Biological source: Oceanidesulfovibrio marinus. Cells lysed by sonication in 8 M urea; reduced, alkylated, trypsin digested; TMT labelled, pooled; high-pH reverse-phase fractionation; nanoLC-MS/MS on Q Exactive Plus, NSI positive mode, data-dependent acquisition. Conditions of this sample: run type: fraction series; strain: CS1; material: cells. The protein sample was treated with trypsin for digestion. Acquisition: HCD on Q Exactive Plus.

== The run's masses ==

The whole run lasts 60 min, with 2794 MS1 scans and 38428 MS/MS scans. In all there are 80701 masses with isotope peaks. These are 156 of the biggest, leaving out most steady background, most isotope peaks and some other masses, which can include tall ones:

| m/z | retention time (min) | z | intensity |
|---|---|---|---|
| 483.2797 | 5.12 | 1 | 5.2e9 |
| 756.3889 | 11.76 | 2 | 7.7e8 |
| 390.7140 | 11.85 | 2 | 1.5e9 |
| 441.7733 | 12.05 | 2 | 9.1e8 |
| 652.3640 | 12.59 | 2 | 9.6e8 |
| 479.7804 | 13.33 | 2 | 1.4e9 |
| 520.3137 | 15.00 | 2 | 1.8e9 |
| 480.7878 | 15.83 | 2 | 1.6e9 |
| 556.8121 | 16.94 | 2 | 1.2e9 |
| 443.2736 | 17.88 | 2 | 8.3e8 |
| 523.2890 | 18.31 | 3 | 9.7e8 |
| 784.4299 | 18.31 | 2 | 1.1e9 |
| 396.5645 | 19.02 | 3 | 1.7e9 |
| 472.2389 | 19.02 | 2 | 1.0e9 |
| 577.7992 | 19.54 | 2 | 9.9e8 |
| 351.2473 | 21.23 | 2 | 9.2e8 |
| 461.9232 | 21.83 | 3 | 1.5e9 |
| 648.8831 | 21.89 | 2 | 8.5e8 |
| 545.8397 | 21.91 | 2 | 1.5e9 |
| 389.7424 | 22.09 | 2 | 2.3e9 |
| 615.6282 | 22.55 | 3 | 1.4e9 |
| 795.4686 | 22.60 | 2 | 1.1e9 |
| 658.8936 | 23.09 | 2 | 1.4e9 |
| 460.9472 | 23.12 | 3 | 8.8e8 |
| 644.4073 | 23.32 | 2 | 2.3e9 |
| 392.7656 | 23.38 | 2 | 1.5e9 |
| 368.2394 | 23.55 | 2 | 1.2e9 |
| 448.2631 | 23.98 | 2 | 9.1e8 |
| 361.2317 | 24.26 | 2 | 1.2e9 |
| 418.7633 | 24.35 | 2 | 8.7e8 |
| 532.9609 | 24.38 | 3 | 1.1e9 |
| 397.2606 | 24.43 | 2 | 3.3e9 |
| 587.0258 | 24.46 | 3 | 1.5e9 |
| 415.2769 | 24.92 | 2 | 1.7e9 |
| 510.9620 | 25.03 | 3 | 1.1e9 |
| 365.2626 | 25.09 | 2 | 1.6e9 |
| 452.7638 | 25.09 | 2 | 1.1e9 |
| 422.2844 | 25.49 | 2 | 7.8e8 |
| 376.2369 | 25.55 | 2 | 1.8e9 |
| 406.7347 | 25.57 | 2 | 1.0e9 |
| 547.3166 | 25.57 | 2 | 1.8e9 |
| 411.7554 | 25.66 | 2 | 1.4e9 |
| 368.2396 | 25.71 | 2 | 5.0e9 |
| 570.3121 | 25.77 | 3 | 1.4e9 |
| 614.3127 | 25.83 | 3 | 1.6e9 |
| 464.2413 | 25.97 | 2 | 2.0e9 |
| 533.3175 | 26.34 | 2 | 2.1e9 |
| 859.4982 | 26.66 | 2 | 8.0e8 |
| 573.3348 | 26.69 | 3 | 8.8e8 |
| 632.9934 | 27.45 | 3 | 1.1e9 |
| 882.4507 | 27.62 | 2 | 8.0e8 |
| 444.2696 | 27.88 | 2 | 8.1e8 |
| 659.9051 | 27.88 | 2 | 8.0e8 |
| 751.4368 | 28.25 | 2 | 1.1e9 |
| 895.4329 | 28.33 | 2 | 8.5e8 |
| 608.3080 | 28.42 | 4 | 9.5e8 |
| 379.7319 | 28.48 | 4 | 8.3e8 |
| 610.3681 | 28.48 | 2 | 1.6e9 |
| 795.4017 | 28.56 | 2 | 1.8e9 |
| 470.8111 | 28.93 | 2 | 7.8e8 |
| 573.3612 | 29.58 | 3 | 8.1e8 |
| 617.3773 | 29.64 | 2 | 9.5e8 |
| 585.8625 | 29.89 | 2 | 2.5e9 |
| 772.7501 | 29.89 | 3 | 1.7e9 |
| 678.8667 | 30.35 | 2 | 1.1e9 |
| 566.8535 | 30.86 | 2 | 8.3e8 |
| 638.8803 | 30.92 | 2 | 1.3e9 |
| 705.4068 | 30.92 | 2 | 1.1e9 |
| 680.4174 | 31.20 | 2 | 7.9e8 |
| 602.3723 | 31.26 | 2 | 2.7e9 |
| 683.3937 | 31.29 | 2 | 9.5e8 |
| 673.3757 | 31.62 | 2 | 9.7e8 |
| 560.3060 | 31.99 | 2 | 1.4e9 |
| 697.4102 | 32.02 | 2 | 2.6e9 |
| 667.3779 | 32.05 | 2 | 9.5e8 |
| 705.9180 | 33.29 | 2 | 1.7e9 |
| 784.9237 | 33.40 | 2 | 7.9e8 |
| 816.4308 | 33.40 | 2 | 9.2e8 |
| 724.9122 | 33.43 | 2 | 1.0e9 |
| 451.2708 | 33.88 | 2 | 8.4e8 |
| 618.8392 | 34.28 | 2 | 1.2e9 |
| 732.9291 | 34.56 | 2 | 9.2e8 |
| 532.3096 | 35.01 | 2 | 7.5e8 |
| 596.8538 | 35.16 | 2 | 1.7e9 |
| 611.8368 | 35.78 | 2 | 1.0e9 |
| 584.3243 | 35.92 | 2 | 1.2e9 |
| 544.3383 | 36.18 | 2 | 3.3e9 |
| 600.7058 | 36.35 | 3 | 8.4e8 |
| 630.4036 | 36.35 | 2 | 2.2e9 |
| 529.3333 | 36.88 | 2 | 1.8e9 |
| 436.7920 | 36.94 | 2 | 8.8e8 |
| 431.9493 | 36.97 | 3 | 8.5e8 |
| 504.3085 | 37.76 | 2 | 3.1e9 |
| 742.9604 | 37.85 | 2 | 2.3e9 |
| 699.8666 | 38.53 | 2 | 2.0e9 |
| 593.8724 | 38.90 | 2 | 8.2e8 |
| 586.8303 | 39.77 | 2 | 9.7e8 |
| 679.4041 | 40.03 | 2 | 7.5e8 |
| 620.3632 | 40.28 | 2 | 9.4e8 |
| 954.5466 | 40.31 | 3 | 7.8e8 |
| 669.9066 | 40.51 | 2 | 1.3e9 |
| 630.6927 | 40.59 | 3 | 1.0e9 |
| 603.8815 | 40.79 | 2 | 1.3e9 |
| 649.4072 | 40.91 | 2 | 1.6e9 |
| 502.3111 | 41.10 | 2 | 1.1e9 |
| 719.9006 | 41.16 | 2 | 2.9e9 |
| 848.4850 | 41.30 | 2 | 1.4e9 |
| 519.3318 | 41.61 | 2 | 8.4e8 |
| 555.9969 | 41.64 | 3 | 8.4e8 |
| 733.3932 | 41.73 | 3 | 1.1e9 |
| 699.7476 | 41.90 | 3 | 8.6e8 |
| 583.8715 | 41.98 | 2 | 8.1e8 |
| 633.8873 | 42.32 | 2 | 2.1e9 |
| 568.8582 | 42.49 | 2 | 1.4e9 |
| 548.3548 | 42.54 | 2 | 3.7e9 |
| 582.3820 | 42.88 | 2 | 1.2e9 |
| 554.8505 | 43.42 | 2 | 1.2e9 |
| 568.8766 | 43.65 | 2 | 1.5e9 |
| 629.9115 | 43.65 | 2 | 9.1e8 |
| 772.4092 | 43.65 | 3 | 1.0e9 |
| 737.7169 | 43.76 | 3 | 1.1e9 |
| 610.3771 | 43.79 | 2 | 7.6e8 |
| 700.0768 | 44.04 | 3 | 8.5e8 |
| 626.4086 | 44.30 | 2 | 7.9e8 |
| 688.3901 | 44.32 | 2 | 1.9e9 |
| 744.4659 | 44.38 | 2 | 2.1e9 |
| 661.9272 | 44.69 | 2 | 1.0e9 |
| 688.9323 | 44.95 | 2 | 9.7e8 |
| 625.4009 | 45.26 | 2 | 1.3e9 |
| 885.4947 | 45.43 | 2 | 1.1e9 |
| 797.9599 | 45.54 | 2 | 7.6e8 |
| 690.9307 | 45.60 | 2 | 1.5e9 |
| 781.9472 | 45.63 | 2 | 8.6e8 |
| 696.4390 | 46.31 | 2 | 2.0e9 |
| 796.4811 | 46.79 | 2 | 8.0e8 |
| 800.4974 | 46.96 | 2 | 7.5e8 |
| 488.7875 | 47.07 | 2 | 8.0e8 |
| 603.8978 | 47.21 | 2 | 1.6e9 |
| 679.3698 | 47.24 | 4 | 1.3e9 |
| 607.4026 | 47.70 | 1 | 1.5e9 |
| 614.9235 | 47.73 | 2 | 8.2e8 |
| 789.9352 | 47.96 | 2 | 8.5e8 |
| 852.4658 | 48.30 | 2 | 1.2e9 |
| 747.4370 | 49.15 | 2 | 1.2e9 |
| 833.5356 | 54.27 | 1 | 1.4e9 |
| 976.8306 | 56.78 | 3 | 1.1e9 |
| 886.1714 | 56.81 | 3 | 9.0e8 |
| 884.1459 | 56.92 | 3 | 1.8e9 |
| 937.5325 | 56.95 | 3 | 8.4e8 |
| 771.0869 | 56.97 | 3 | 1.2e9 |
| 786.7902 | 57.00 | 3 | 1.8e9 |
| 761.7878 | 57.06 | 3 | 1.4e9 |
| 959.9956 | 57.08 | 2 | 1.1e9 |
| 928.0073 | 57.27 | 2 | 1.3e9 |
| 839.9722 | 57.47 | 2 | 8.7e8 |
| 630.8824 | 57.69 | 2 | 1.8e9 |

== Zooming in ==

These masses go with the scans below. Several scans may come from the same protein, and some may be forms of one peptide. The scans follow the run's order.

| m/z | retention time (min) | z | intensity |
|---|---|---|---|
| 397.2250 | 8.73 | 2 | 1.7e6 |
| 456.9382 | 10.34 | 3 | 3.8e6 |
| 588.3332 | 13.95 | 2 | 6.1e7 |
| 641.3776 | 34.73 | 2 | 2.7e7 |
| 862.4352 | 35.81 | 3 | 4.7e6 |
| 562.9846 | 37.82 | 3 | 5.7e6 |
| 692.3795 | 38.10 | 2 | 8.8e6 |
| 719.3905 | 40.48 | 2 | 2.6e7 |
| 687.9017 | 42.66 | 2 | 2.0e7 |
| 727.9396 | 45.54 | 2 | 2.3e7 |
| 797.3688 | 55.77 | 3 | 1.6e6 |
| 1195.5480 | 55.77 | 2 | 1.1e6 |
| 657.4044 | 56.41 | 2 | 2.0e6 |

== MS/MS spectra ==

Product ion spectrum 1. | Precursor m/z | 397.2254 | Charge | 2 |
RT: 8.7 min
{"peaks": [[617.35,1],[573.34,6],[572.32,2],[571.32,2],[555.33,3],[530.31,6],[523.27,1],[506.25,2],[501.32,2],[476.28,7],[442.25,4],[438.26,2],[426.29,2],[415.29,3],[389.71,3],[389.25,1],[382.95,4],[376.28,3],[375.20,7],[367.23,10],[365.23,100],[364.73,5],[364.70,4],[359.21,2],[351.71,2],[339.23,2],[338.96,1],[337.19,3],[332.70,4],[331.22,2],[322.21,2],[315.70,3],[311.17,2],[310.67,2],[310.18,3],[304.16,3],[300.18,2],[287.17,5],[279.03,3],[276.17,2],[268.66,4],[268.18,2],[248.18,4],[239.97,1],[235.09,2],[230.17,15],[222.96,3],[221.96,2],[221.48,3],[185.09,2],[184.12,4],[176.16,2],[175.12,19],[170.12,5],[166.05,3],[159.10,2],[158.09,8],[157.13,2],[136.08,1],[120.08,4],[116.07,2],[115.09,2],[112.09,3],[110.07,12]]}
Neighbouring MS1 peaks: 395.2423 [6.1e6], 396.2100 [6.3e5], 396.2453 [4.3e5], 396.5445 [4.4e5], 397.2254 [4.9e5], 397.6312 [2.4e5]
Fragment ions: 112.09 imm R-17, 120.08 imm F, 158.09 y1-17, 175.12 y1, 276.17 a3, 304.16 b3, 375.20 b4, 506.25 b5
Rank 1: VFGAMIR [less likely]

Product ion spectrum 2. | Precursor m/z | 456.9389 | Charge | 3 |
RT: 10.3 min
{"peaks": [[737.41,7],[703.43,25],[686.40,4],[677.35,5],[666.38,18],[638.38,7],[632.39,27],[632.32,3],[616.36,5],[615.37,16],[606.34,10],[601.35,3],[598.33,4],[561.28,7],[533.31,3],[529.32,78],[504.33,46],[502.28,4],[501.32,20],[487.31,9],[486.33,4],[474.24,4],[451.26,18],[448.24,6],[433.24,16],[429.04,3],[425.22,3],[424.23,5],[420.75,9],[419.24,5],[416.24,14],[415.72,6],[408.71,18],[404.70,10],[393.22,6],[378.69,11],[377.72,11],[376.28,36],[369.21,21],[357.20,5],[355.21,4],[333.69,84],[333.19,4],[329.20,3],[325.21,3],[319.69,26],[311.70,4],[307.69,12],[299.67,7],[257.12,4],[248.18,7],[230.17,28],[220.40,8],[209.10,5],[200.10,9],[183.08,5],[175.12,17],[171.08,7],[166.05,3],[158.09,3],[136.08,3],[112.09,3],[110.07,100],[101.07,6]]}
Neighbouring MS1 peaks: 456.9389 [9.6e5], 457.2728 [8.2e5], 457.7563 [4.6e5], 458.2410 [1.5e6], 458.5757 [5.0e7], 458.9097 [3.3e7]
Fragment ions: 101.07 imm Q, 110.07 imm H, 200.10 internal-AQ, 209.10 internal-HA, 230.17 whole tag, 257.12 internal-QQ, 333.69 b4^2+, 369.21 b5^2+, 376.28 y1, 416.24 b2, 420.75 y5^2+, 424.23 b6-18^2+, 433.24 b6^2+, 451.26 precursor-17^3+, 486.33 y2-18, 487.31 y2-17, 501.32 a3, 504.33 y2, 529.32 b3, 615.37 y3-17, 632.39 y3, 638.38 a4, 666.38 b4, 686.40 y4-17, 703.43 y4, 737.41 b5
Rank 1: (tmt)-EGIHAQQK(tmt) [almost certain]

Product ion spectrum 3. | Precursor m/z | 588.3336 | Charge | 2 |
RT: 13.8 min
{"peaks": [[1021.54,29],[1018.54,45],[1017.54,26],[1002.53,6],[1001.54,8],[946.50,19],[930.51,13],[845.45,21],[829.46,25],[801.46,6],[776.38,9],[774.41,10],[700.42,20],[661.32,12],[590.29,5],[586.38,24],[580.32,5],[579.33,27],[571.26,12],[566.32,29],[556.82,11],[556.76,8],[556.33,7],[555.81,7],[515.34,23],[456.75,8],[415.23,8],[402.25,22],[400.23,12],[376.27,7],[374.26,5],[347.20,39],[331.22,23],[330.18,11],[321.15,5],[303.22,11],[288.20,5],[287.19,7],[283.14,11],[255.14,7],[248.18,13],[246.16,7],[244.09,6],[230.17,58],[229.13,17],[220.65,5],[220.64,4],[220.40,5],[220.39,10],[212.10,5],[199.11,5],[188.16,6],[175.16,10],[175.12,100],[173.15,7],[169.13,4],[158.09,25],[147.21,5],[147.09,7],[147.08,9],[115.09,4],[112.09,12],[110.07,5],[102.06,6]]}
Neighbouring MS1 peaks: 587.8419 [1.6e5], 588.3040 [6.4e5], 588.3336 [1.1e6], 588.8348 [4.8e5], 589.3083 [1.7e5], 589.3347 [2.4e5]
Fragment ions: 102.06 imm E, 112.09 imm R-17, 158.09 y1-17, 175.12 y1, 229.13 y2-17, 230.17 whole tag, 244.09 internal-NE, 246.16 y2, 303.22 a1, 330.18 y3-17, 331.22 b1, 347.20 y3, 374.26 a2, 402.25 b2, 515.34 b3, 579.33 precursor-18^2+, 586.38 b4, 590.29 y5, 661.32 y6, 700.42 b5, 774.41 y7, 801.46 a6, 829.46 b6, 845.45 y8, 930.51 b7, 1001.54 b8
Rank 1: (tmt)-TALANETAR [almost certain]

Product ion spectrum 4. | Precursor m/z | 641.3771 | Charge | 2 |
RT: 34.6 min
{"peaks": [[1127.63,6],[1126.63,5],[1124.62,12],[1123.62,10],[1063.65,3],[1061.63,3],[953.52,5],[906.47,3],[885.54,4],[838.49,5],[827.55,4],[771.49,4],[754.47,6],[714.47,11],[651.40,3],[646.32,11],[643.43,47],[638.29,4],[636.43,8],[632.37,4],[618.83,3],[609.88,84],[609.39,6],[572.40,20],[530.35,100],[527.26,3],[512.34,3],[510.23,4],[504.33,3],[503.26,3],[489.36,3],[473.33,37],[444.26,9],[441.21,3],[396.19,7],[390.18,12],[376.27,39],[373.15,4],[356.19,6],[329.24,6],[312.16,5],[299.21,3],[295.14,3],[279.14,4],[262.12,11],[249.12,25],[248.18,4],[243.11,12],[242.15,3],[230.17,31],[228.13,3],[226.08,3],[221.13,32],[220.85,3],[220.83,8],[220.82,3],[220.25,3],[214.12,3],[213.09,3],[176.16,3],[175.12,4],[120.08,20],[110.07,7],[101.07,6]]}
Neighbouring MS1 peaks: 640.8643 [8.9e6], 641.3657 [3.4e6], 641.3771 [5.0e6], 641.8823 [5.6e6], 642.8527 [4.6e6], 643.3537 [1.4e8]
Fragment ions: 120.08 imm F, 230.17 whole tag, 329.24 b1, 376.27 y1, 444.26 b2, 489.36 y2, 632.37 precursor-18^2+, 636.43 y3, 646.32 b4, 838.49 y5, 906.47 b6, 953.52 y6
Rank 1: (tmt)-VDSDFIK(tmt) [almost certain]

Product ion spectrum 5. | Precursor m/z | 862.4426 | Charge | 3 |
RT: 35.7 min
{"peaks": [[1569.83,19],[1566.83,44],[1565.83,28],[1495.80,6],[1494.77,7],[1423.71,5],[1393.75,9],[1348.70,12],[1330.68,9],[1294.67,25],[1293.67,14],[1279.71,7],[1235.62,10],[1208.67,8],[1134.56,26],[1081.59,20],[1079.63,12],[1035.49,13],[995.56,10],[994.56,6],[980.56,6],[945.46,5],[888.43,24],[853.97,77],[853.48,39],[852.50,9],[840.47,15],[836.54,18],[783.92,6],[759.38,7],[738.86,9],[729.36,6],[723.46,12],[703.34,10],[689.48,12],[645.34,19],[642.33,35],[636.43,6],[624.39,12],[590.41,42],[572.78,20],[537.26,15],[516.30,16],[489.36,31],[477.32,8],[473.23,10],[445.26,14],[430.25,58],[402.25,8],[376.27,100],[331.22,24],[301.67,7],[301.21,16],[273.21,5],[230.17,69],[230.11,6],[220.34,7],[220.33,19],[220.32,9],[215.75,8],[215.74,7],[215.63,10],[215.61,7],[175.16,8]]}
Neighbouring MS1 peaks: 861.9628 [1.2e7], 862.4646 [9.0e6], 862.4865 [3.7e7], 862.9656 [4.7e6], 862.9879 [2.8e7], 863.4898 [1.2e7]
Fragment ions: 230.17 whole tag, 331.22 b1, 376.27 y1, 402.25 b2, 473.23 b6^2+, 489.36 y2, 537.26 b7^2+, 572.78 b8^2+, 636.43 y3, 703.34 b10^2+, 723.46 y4, 738.86 b11^2+, 852.50 y5, 945.46 b6, 980.56 y6, 1294.67 y9, 1494.77 y11-18
Rank 1: (tmt)-TADHYQQAFNAEQESFLK(tmt) [almost certain]

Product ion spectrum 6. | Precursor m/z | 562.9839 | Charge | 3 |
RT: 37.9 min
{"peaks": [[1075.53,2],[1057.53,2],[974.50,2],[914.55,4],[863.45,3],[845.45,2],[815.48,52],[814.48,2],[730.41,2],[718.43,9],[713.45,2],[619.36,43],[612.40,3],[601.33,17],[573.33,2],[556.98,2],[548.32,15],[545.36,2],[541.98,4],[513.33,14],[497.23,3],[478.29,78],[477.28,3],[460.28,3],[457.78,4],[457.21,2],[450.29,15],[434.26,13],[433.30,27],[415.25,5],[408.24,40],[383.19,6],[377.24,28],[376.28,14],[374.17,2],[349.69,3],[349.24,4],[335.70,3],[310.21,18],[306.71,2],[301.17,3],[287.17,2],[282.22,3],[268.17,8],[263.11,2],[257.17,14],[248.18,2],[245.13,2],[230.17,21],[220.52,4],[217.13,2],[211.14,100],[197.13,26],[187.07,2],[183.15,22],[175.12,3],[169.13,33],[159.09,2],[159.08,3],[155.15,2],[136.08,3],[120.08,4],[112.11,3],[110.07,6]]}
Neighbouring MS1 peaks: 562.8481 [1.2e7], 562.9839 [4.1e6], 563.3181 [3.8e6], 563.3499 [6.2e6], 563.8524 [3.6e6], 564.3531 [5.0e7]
Fragment ions: 110.07 imm H, 120.08 imm F, 159.09 imm W, 230.17 whole tag, 257.17 y2^2+, 306.71 y3^2+, 376.28 y1, 415.25 b2, 513.33 y2, 556.98 precursor-18^3+, 573.33 a3, 601.33 b3, 612.40 y3, 713.45 y4, 845.45 b5, 974.50 b6, 1057.53 b7-18, 1075.53 b7
Rank 1: (tmt)-NAWPFETVHK(tmt) [highly likely]

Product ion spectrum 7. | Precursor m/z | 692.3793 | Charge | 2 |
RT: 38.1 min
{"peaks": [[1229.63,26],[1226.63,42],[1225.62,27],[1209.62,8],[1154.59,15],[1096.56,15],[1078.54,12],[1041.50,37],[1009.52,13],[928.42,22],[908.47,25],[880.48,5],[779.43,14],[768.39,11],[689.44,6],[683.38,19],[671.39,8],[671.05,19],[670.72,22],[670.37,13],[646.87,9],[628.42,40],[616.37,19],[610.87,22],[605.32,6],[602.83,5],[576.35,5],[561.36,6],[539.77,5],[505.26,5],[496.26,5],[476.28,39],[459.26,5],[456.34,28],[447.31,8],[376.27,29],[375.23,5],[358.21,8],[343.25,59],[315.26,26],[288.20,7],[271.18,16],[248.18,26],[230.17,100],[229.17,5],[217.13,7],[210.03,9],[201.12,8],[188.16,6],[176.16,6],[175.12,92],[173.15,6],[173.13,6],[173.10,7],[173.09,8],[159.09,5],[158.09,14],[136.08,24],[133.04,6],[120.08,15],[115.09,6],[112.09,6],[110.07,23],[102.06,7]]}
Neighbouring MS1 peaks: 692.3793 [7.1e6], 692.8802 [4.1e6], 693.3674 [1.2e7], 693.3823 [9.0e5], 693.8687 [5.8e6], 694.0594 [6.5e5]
Fragment ions: 102.06 imm E, 112.09 imm R-17, 133.04 imm C(cam), 136.08 imm Y, 158.09 y1-17, 173.13 internal-SL-28, 175.12 y1, 201.12 internal-SL, 230.17 whole tag, 271.18 y2-17, 288.20 y2, 315.26 a1, 343.25 b1, 358.21 y3-17, 375.23 y3, 456.34 b2, 459.26 y4-17, 476.28 y4, 605.32 y5, 616.37 b3, 683.38 precursor-18^2+, 768.39 y6, 779.43 b4, 880.48 a5, 908.47 b5, 928.42 y7, 1009.52 b6, 1041.50 y8, 1078.54 b7-18, 1096.56 b7
Rank 1: (tmt)-LLC(cam)YETSLR [almost certain]

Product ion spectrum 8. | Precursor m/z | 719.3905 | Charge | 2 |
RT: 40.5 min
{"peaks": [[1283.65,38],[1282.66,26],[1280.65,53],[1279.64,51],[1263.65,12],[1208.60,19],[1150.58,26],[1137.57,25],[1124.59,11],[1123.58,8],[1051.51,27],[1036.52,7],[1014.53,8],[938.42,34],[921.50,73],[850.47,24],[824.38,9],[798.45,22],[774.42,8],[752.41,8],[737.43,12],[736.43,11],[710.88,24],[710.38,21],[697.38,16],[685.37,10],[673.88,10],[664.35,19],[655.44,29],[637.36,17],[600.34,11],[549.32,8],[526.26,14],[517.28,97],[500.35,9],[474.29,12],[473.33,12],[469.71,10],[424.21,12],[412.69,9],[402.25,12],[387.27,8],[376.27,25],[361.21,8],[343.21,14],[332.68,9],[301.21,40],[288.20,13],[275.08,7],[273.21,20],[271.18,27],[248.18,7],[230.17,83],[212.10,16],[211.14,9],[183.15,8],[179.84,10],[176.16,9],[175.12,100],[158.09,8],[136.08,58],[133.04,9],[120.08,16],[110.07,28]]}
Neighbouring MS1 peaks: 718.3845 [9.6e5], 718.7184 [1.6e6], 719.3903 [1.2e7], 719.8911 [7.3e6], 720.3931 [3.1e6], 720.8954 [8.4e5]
Fragment ions: 120.08 imm F, 133.04 imm C(cam), 158.09 y1-17, 175.12 y1, 230.17 whole tag, 271.18 y2-17, 273.21 a1, 275.08 internal-C(cam)N, 288.20 y2, 301.21 b1, 387.27 y3, 402.25 b2, 500.35 y4, 517.28 b3, 664.35 b4, 710.38 precursor-18^2+, 710.88 precursor-17^2+, 774.42 y6, 824.38 b5, 921.50 y7, 938.42 b6, 1036.52 y8, 1051.51 b7, 1137.57 y9, 1150.58 b8
Rank 1: (tmt)-ATDFC(cam)NLVIR [almost certain]

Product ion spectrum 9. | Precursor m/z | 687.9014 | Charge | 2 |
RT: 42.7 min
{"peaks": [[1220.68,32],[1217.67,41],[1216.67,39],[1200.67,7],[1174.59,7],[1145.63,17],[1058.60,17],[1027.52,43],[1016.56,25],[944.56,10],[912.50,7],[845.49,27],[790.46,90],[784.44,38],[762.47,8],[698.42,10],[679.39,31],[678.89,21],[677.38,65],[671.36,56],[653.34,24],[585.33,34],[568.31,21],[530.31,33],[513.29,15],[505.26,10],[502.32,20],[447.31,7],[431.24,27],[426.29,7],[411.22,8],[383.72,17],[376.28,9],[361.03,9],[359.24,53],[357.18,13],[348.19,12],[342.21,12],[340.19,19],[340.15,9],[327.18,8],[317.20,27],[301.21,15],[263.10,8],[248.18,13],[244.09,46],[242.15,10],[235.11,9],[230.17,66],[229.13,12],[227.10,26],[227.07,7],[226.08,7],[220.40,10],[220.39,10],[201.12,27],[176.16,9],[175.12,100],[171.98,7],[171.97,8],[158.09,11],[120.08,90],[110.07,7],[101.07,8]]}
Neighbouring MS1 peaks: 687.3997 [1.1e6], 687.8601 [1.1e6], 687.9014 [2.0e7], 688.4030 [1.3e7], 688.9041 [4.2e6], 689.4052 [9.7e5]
Fragment ions: 120.08 imm F, 158.09 y1-17, 175.12 y1, 227.10 internal-PE, 229.13 y2-17, 230.17 whole tag, 317.20 b1, 340.19 internal-IPE, 342.21 y3-17, 359.24 y3, 411.22 internal-PELA, 431.24 b2, 502.32 a3, 513.29 b3-17, 530.31 b3, 568.31 y5-17, 585.33 y5, 677.38 b4, 678.89 precursor-18^2+, 679.39 precursor-17^2+, 698.42 y6, 762.47 a5, 790.46 b5, 845.49 y7, 944.56 y8, 1016.56 b7, 1058.60 y9, 1200.67 b9
Rank 1: (tmt)-SNVFIPELAR [almost certain]

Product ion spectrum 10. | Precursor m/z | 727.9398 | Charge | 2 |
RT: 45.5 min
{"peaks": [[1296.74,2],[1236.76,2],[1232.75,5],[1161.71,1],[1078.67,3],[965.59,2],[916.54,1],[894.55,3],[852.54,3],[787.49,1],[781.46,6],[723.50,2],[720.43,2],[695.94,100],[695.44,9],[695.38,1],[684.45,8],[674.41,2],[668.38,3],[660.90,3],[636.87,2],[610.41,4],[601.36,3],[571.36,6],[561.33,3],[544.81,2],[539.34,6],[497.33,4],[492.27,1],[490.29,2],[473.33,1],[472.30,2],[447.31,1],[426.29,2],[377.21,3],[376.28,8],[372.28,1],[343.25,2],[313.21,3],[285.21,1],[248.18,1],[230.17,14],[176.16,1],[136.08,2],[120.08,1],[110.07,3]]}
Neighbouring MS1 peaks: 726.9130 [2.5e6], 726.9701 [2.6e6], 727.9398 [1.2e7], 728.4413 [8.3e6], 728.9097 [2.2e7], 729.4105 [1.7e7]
Fragment ions: 136.08 imm Y, 230.17 whole tag, 376.28 y1, 377.21 b1, 426.29 b2-64, 490.29 b2, 497.33 b3-64, 539.34 y2, 561.33 b3, 610.41 b4-64, 668.38 y3, 674.41 b4, 695.94 precursor-64^2+, 723.50 b5-64, 781.46 y4, 787.49 b5, 852.54 b6-64, 894.55 y5, 916.54 b6, 965.59 y6, 1078.67 y7
Rank 1: (tmt)-M(ox)LAILEYK(tmt) [almost certain]

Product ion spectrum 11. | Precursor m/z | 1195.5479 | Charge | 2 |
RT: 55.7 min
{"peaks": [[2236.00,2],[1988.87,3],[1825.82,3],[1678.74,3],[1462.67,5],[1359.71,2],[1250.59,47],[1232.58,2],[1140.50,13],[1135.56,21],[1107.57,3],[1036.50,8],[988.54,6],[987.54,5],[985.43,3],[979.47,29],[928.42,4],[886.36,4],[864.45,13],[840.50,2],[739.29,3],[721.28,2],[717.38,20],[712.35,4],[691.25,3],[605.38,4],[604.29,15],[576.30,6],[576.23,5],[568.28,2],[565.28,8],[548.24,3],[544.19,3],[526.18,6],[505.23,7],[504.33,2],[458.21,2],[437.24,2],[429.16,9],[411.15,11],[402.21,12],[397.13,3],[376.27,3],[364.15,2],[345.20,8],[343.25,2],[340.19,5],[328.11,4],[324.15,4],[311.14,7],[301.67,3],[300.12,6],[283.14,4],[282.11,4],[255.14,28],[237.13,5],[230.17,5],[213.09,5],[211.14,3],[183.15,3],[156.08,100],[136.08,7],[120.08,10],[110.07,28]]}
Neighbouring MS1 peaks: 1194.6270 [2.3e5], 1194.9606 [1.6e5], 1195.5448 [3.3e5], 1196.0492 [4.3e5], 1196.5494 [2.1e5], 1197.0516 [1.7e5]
Fragment ions: 110.07 imm H, 120.08 imm F, 136.08 imm Y, 156.08 y1, 213.09 internal-DP, 230.17 whole tag, 237.13 y2-18, 255.14 y2, 282.11 internal-PDS-18, 283.14 internal-FY-28, 300.12 internal-PDS, 311.14 internal-FY, 328.11 internal-DPD, 345.20 b1, 364.15 internal-SEF, 402.21 y3, 429.16 internal-PDSE, 458.21 internal-FYF, 505.23 b2, 565.28 y4, 576.23 internal-PDSEF, 576.30 a3, 604.29 b3, 712.35 y5, 717.38 b4, 739.29 internal-PDSEFY, 864.45 b5, 928.42 y7, 979.47 b6, 1036.50 b7, 1107.57 a8, 1135.56 b8, 1140.50 y9, 1232.58 b9-18, 1250.59 b9, 1462.67 b11, 1678.74 b13, 1825.82 b14, 1988.87 b15
Rank 1: (tmt)-DC(cam)VLFDGVDPDSEFYFVH [almost certain]

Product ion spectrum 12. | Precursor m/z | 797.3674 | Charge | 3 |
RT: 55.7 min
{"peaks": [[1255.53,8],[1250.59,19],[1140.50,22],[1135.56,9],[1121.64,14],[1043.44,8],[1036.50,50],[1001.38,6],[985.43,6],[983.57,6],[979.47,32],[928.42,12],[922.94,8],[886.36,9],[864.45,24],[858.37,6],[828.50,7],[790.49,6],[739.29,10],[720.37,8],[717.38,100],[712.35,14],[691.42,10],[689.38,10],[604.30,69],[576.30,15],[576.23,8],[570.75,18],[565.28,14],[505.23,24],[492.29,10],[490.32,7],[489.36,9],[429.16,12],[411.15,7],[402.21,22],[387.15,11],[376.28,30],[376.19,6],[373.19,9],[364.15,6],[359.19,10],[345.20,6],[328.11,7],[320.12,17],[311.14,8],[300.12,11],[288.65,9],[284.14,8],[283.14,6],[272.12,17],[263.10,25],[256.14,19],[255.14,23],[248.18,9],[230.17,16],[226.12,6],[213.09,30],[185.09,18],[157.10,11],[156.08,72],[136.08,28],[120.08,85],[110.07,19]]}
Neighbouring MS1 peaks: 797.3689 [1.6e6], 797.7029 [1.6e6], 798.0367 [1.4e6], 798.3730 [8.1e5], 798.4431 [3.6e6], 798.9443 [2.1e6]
Same neutral mass as scan 11, in a different charge state and at about the same time. Recurring here: scan 11's b9, y1, y2, y3, y4, y5, y7 and y9.
Fragment ions: 110.07 imm H, 120.08 imm F, 136.08 imm Y, 156.08 y1, 157.10 internal-GV, 185.09 internal-DP-28, 213.09 internal-DP, 230.17 whole tag, 255.14 y2, 263.10 internal-FD, 272.12 internal-DGV, 283.14 y4^2+, 300.12 internal-PDS, 311.14 internal-FY, 320.12 internal-FDG, 328.11 internal-DPD, 345.20 b1, 364.15 internal-SEF, 376.19 internal-LFD, 387.15 internal-DGVD, 402.21 y3, 429.16 internal-PDSE, 505.23 b2, 565.28 y4, 570.75 y9^2+, 576.23 internal-PDSEF, 576.30 a3, 604.30 b3, 689.38 a4, 712.35 y5, 717.38 b4, 739.29 internal-PDSEFY, 864.45 b5, 928.42 y7, 979.47 b6, 1036.50 b7, 1043.44 y8, 1135.56 b8, 1140.50 y9, 1250.59 b9, 1255.53 y10
Rank 1: (tmt)-DC(cam)VLFDGVDPDSEFYFVH [almost certain]

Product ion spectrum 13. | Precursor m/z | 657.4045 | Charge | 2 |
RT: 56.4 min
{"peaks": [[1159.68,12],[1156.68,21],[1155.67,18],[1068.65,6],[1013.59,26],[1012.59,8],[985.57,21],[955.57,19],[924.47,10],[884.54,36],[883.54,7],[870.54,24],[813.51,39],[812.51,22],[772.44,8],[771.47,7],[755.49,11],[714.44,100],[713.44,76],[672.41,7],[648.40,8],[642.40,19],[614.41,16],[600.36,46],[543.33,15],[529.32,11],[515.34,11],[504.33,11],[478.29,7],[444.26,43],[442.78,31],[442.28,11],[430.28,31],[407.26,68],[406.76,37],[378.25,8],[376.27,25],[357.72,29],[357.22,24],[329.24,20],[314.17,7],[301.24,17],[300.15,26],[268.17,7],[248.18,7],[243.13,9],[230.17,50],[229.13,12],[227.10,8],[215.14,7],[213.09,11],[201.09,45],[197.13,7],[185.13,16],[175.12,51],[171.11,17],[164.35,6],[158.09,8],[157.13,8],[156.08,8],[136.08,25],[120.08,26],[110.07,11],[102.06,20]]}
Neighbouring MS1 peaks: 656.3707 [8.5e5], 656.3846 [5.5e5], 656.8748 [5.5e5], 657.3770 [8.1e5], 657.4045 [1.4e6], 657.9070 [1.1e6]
Fragment ions: 102.06 imm E, 158.09 y1-17, 175.12 y1, 229.13 y2-17, 230.17 whole tag, 301.24 a1, 314.17 internal-DVV, 329.24 b1, 430.28 y4, 444.26 b2, 515.34 a3, 543.33 b3, 614.41 a4, 642.40 b4, 648.40 precursor-18^2+, 672.41 y6, 755.49 b5, 771.47 y7, 870.54 y8, 955.57 b7, 985.57 y9, 1068.65 b8
Rank 1: (tmt)-VDVVLEALAR [almost certain]

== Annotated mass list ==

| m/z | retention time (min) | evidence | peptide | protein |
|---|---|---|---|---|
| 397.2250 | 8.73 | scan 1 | VFGAMIR (only a guess) | Glycosyltransferase (A0ABX6NET0), if the peptide is right |
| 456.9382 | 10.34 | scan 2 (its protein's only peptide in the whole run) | (tmt)-EGIHAQQK(tmt) | CSN1S1 of Bos taurus, a contaminant (rests on one peptide) |
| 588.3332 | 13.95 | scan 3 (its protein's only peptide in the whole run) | (tmt)-TALANETAR | Uncharacterized protein (A0ABX6NFA3) (rests on one peptide) |
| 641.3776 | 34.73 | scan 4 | (tmt)-VDSDFIK(tmt) | Uncharacterized protein (A0A6P1ZH29) |
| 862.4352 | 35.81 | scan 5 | (tmt)-TADHYQQAFNAEQESFLK(tmt) | Uncharacterized protein (A0A6P1ZH29) |
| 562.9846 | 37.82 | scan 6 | (tmt)-NAWPFETVHK(tmt) | Uncharacterized protein (A0A6P1ZH29) |
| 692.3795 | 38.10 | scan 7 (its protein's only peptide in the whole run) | (tmt)-LLC(cam)YETSLR | DUF4445 domain-containing protein (A0ABX6NJQ4) (rests on one peptide) |
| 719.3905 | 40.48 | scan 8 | (tmt)-ATDFC(cam)NLVIR | Uncharacterized protein (A0A6P1ZH29) |
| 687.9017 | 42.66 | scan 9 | (tmt)-SNVFIPELAR | Uncharacterized protein (A0A6P1ZH29) |
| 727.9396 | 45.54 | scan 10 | (tmt)-M(ox)LAILEYK(tmt) | hisH |
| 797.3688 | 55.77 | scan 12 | (tmt)-DC(cam)VLFDGVDPDSEFYFVH | hisH |
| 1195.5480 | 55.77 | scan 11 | (tmt)-DC(cam)VLFDGVDPDSEFYFVH | hisH |
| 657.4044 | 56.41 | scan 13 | (tmt)-VDVVLEALAR | Glycosyltransferase (A0ABX6NET0) |

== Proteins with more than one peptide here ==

- Scans 4, 5, 6, 8 and 9: 5 peptides of Uncharacterized protein (DQK91_07750, A0A6P1ZH29). These scans cover residues 215-224, 292-301, 332-338, 474-491 and 493-502 of its 541 residues.
- Scans 10, 11 and 12: 2 peptides of Imidazole glycerol phosphate synthase subunit HisH (hisH, A0A6P1ZDC4). These scans cover residues 1-8 and 134-151 of its 213 residues.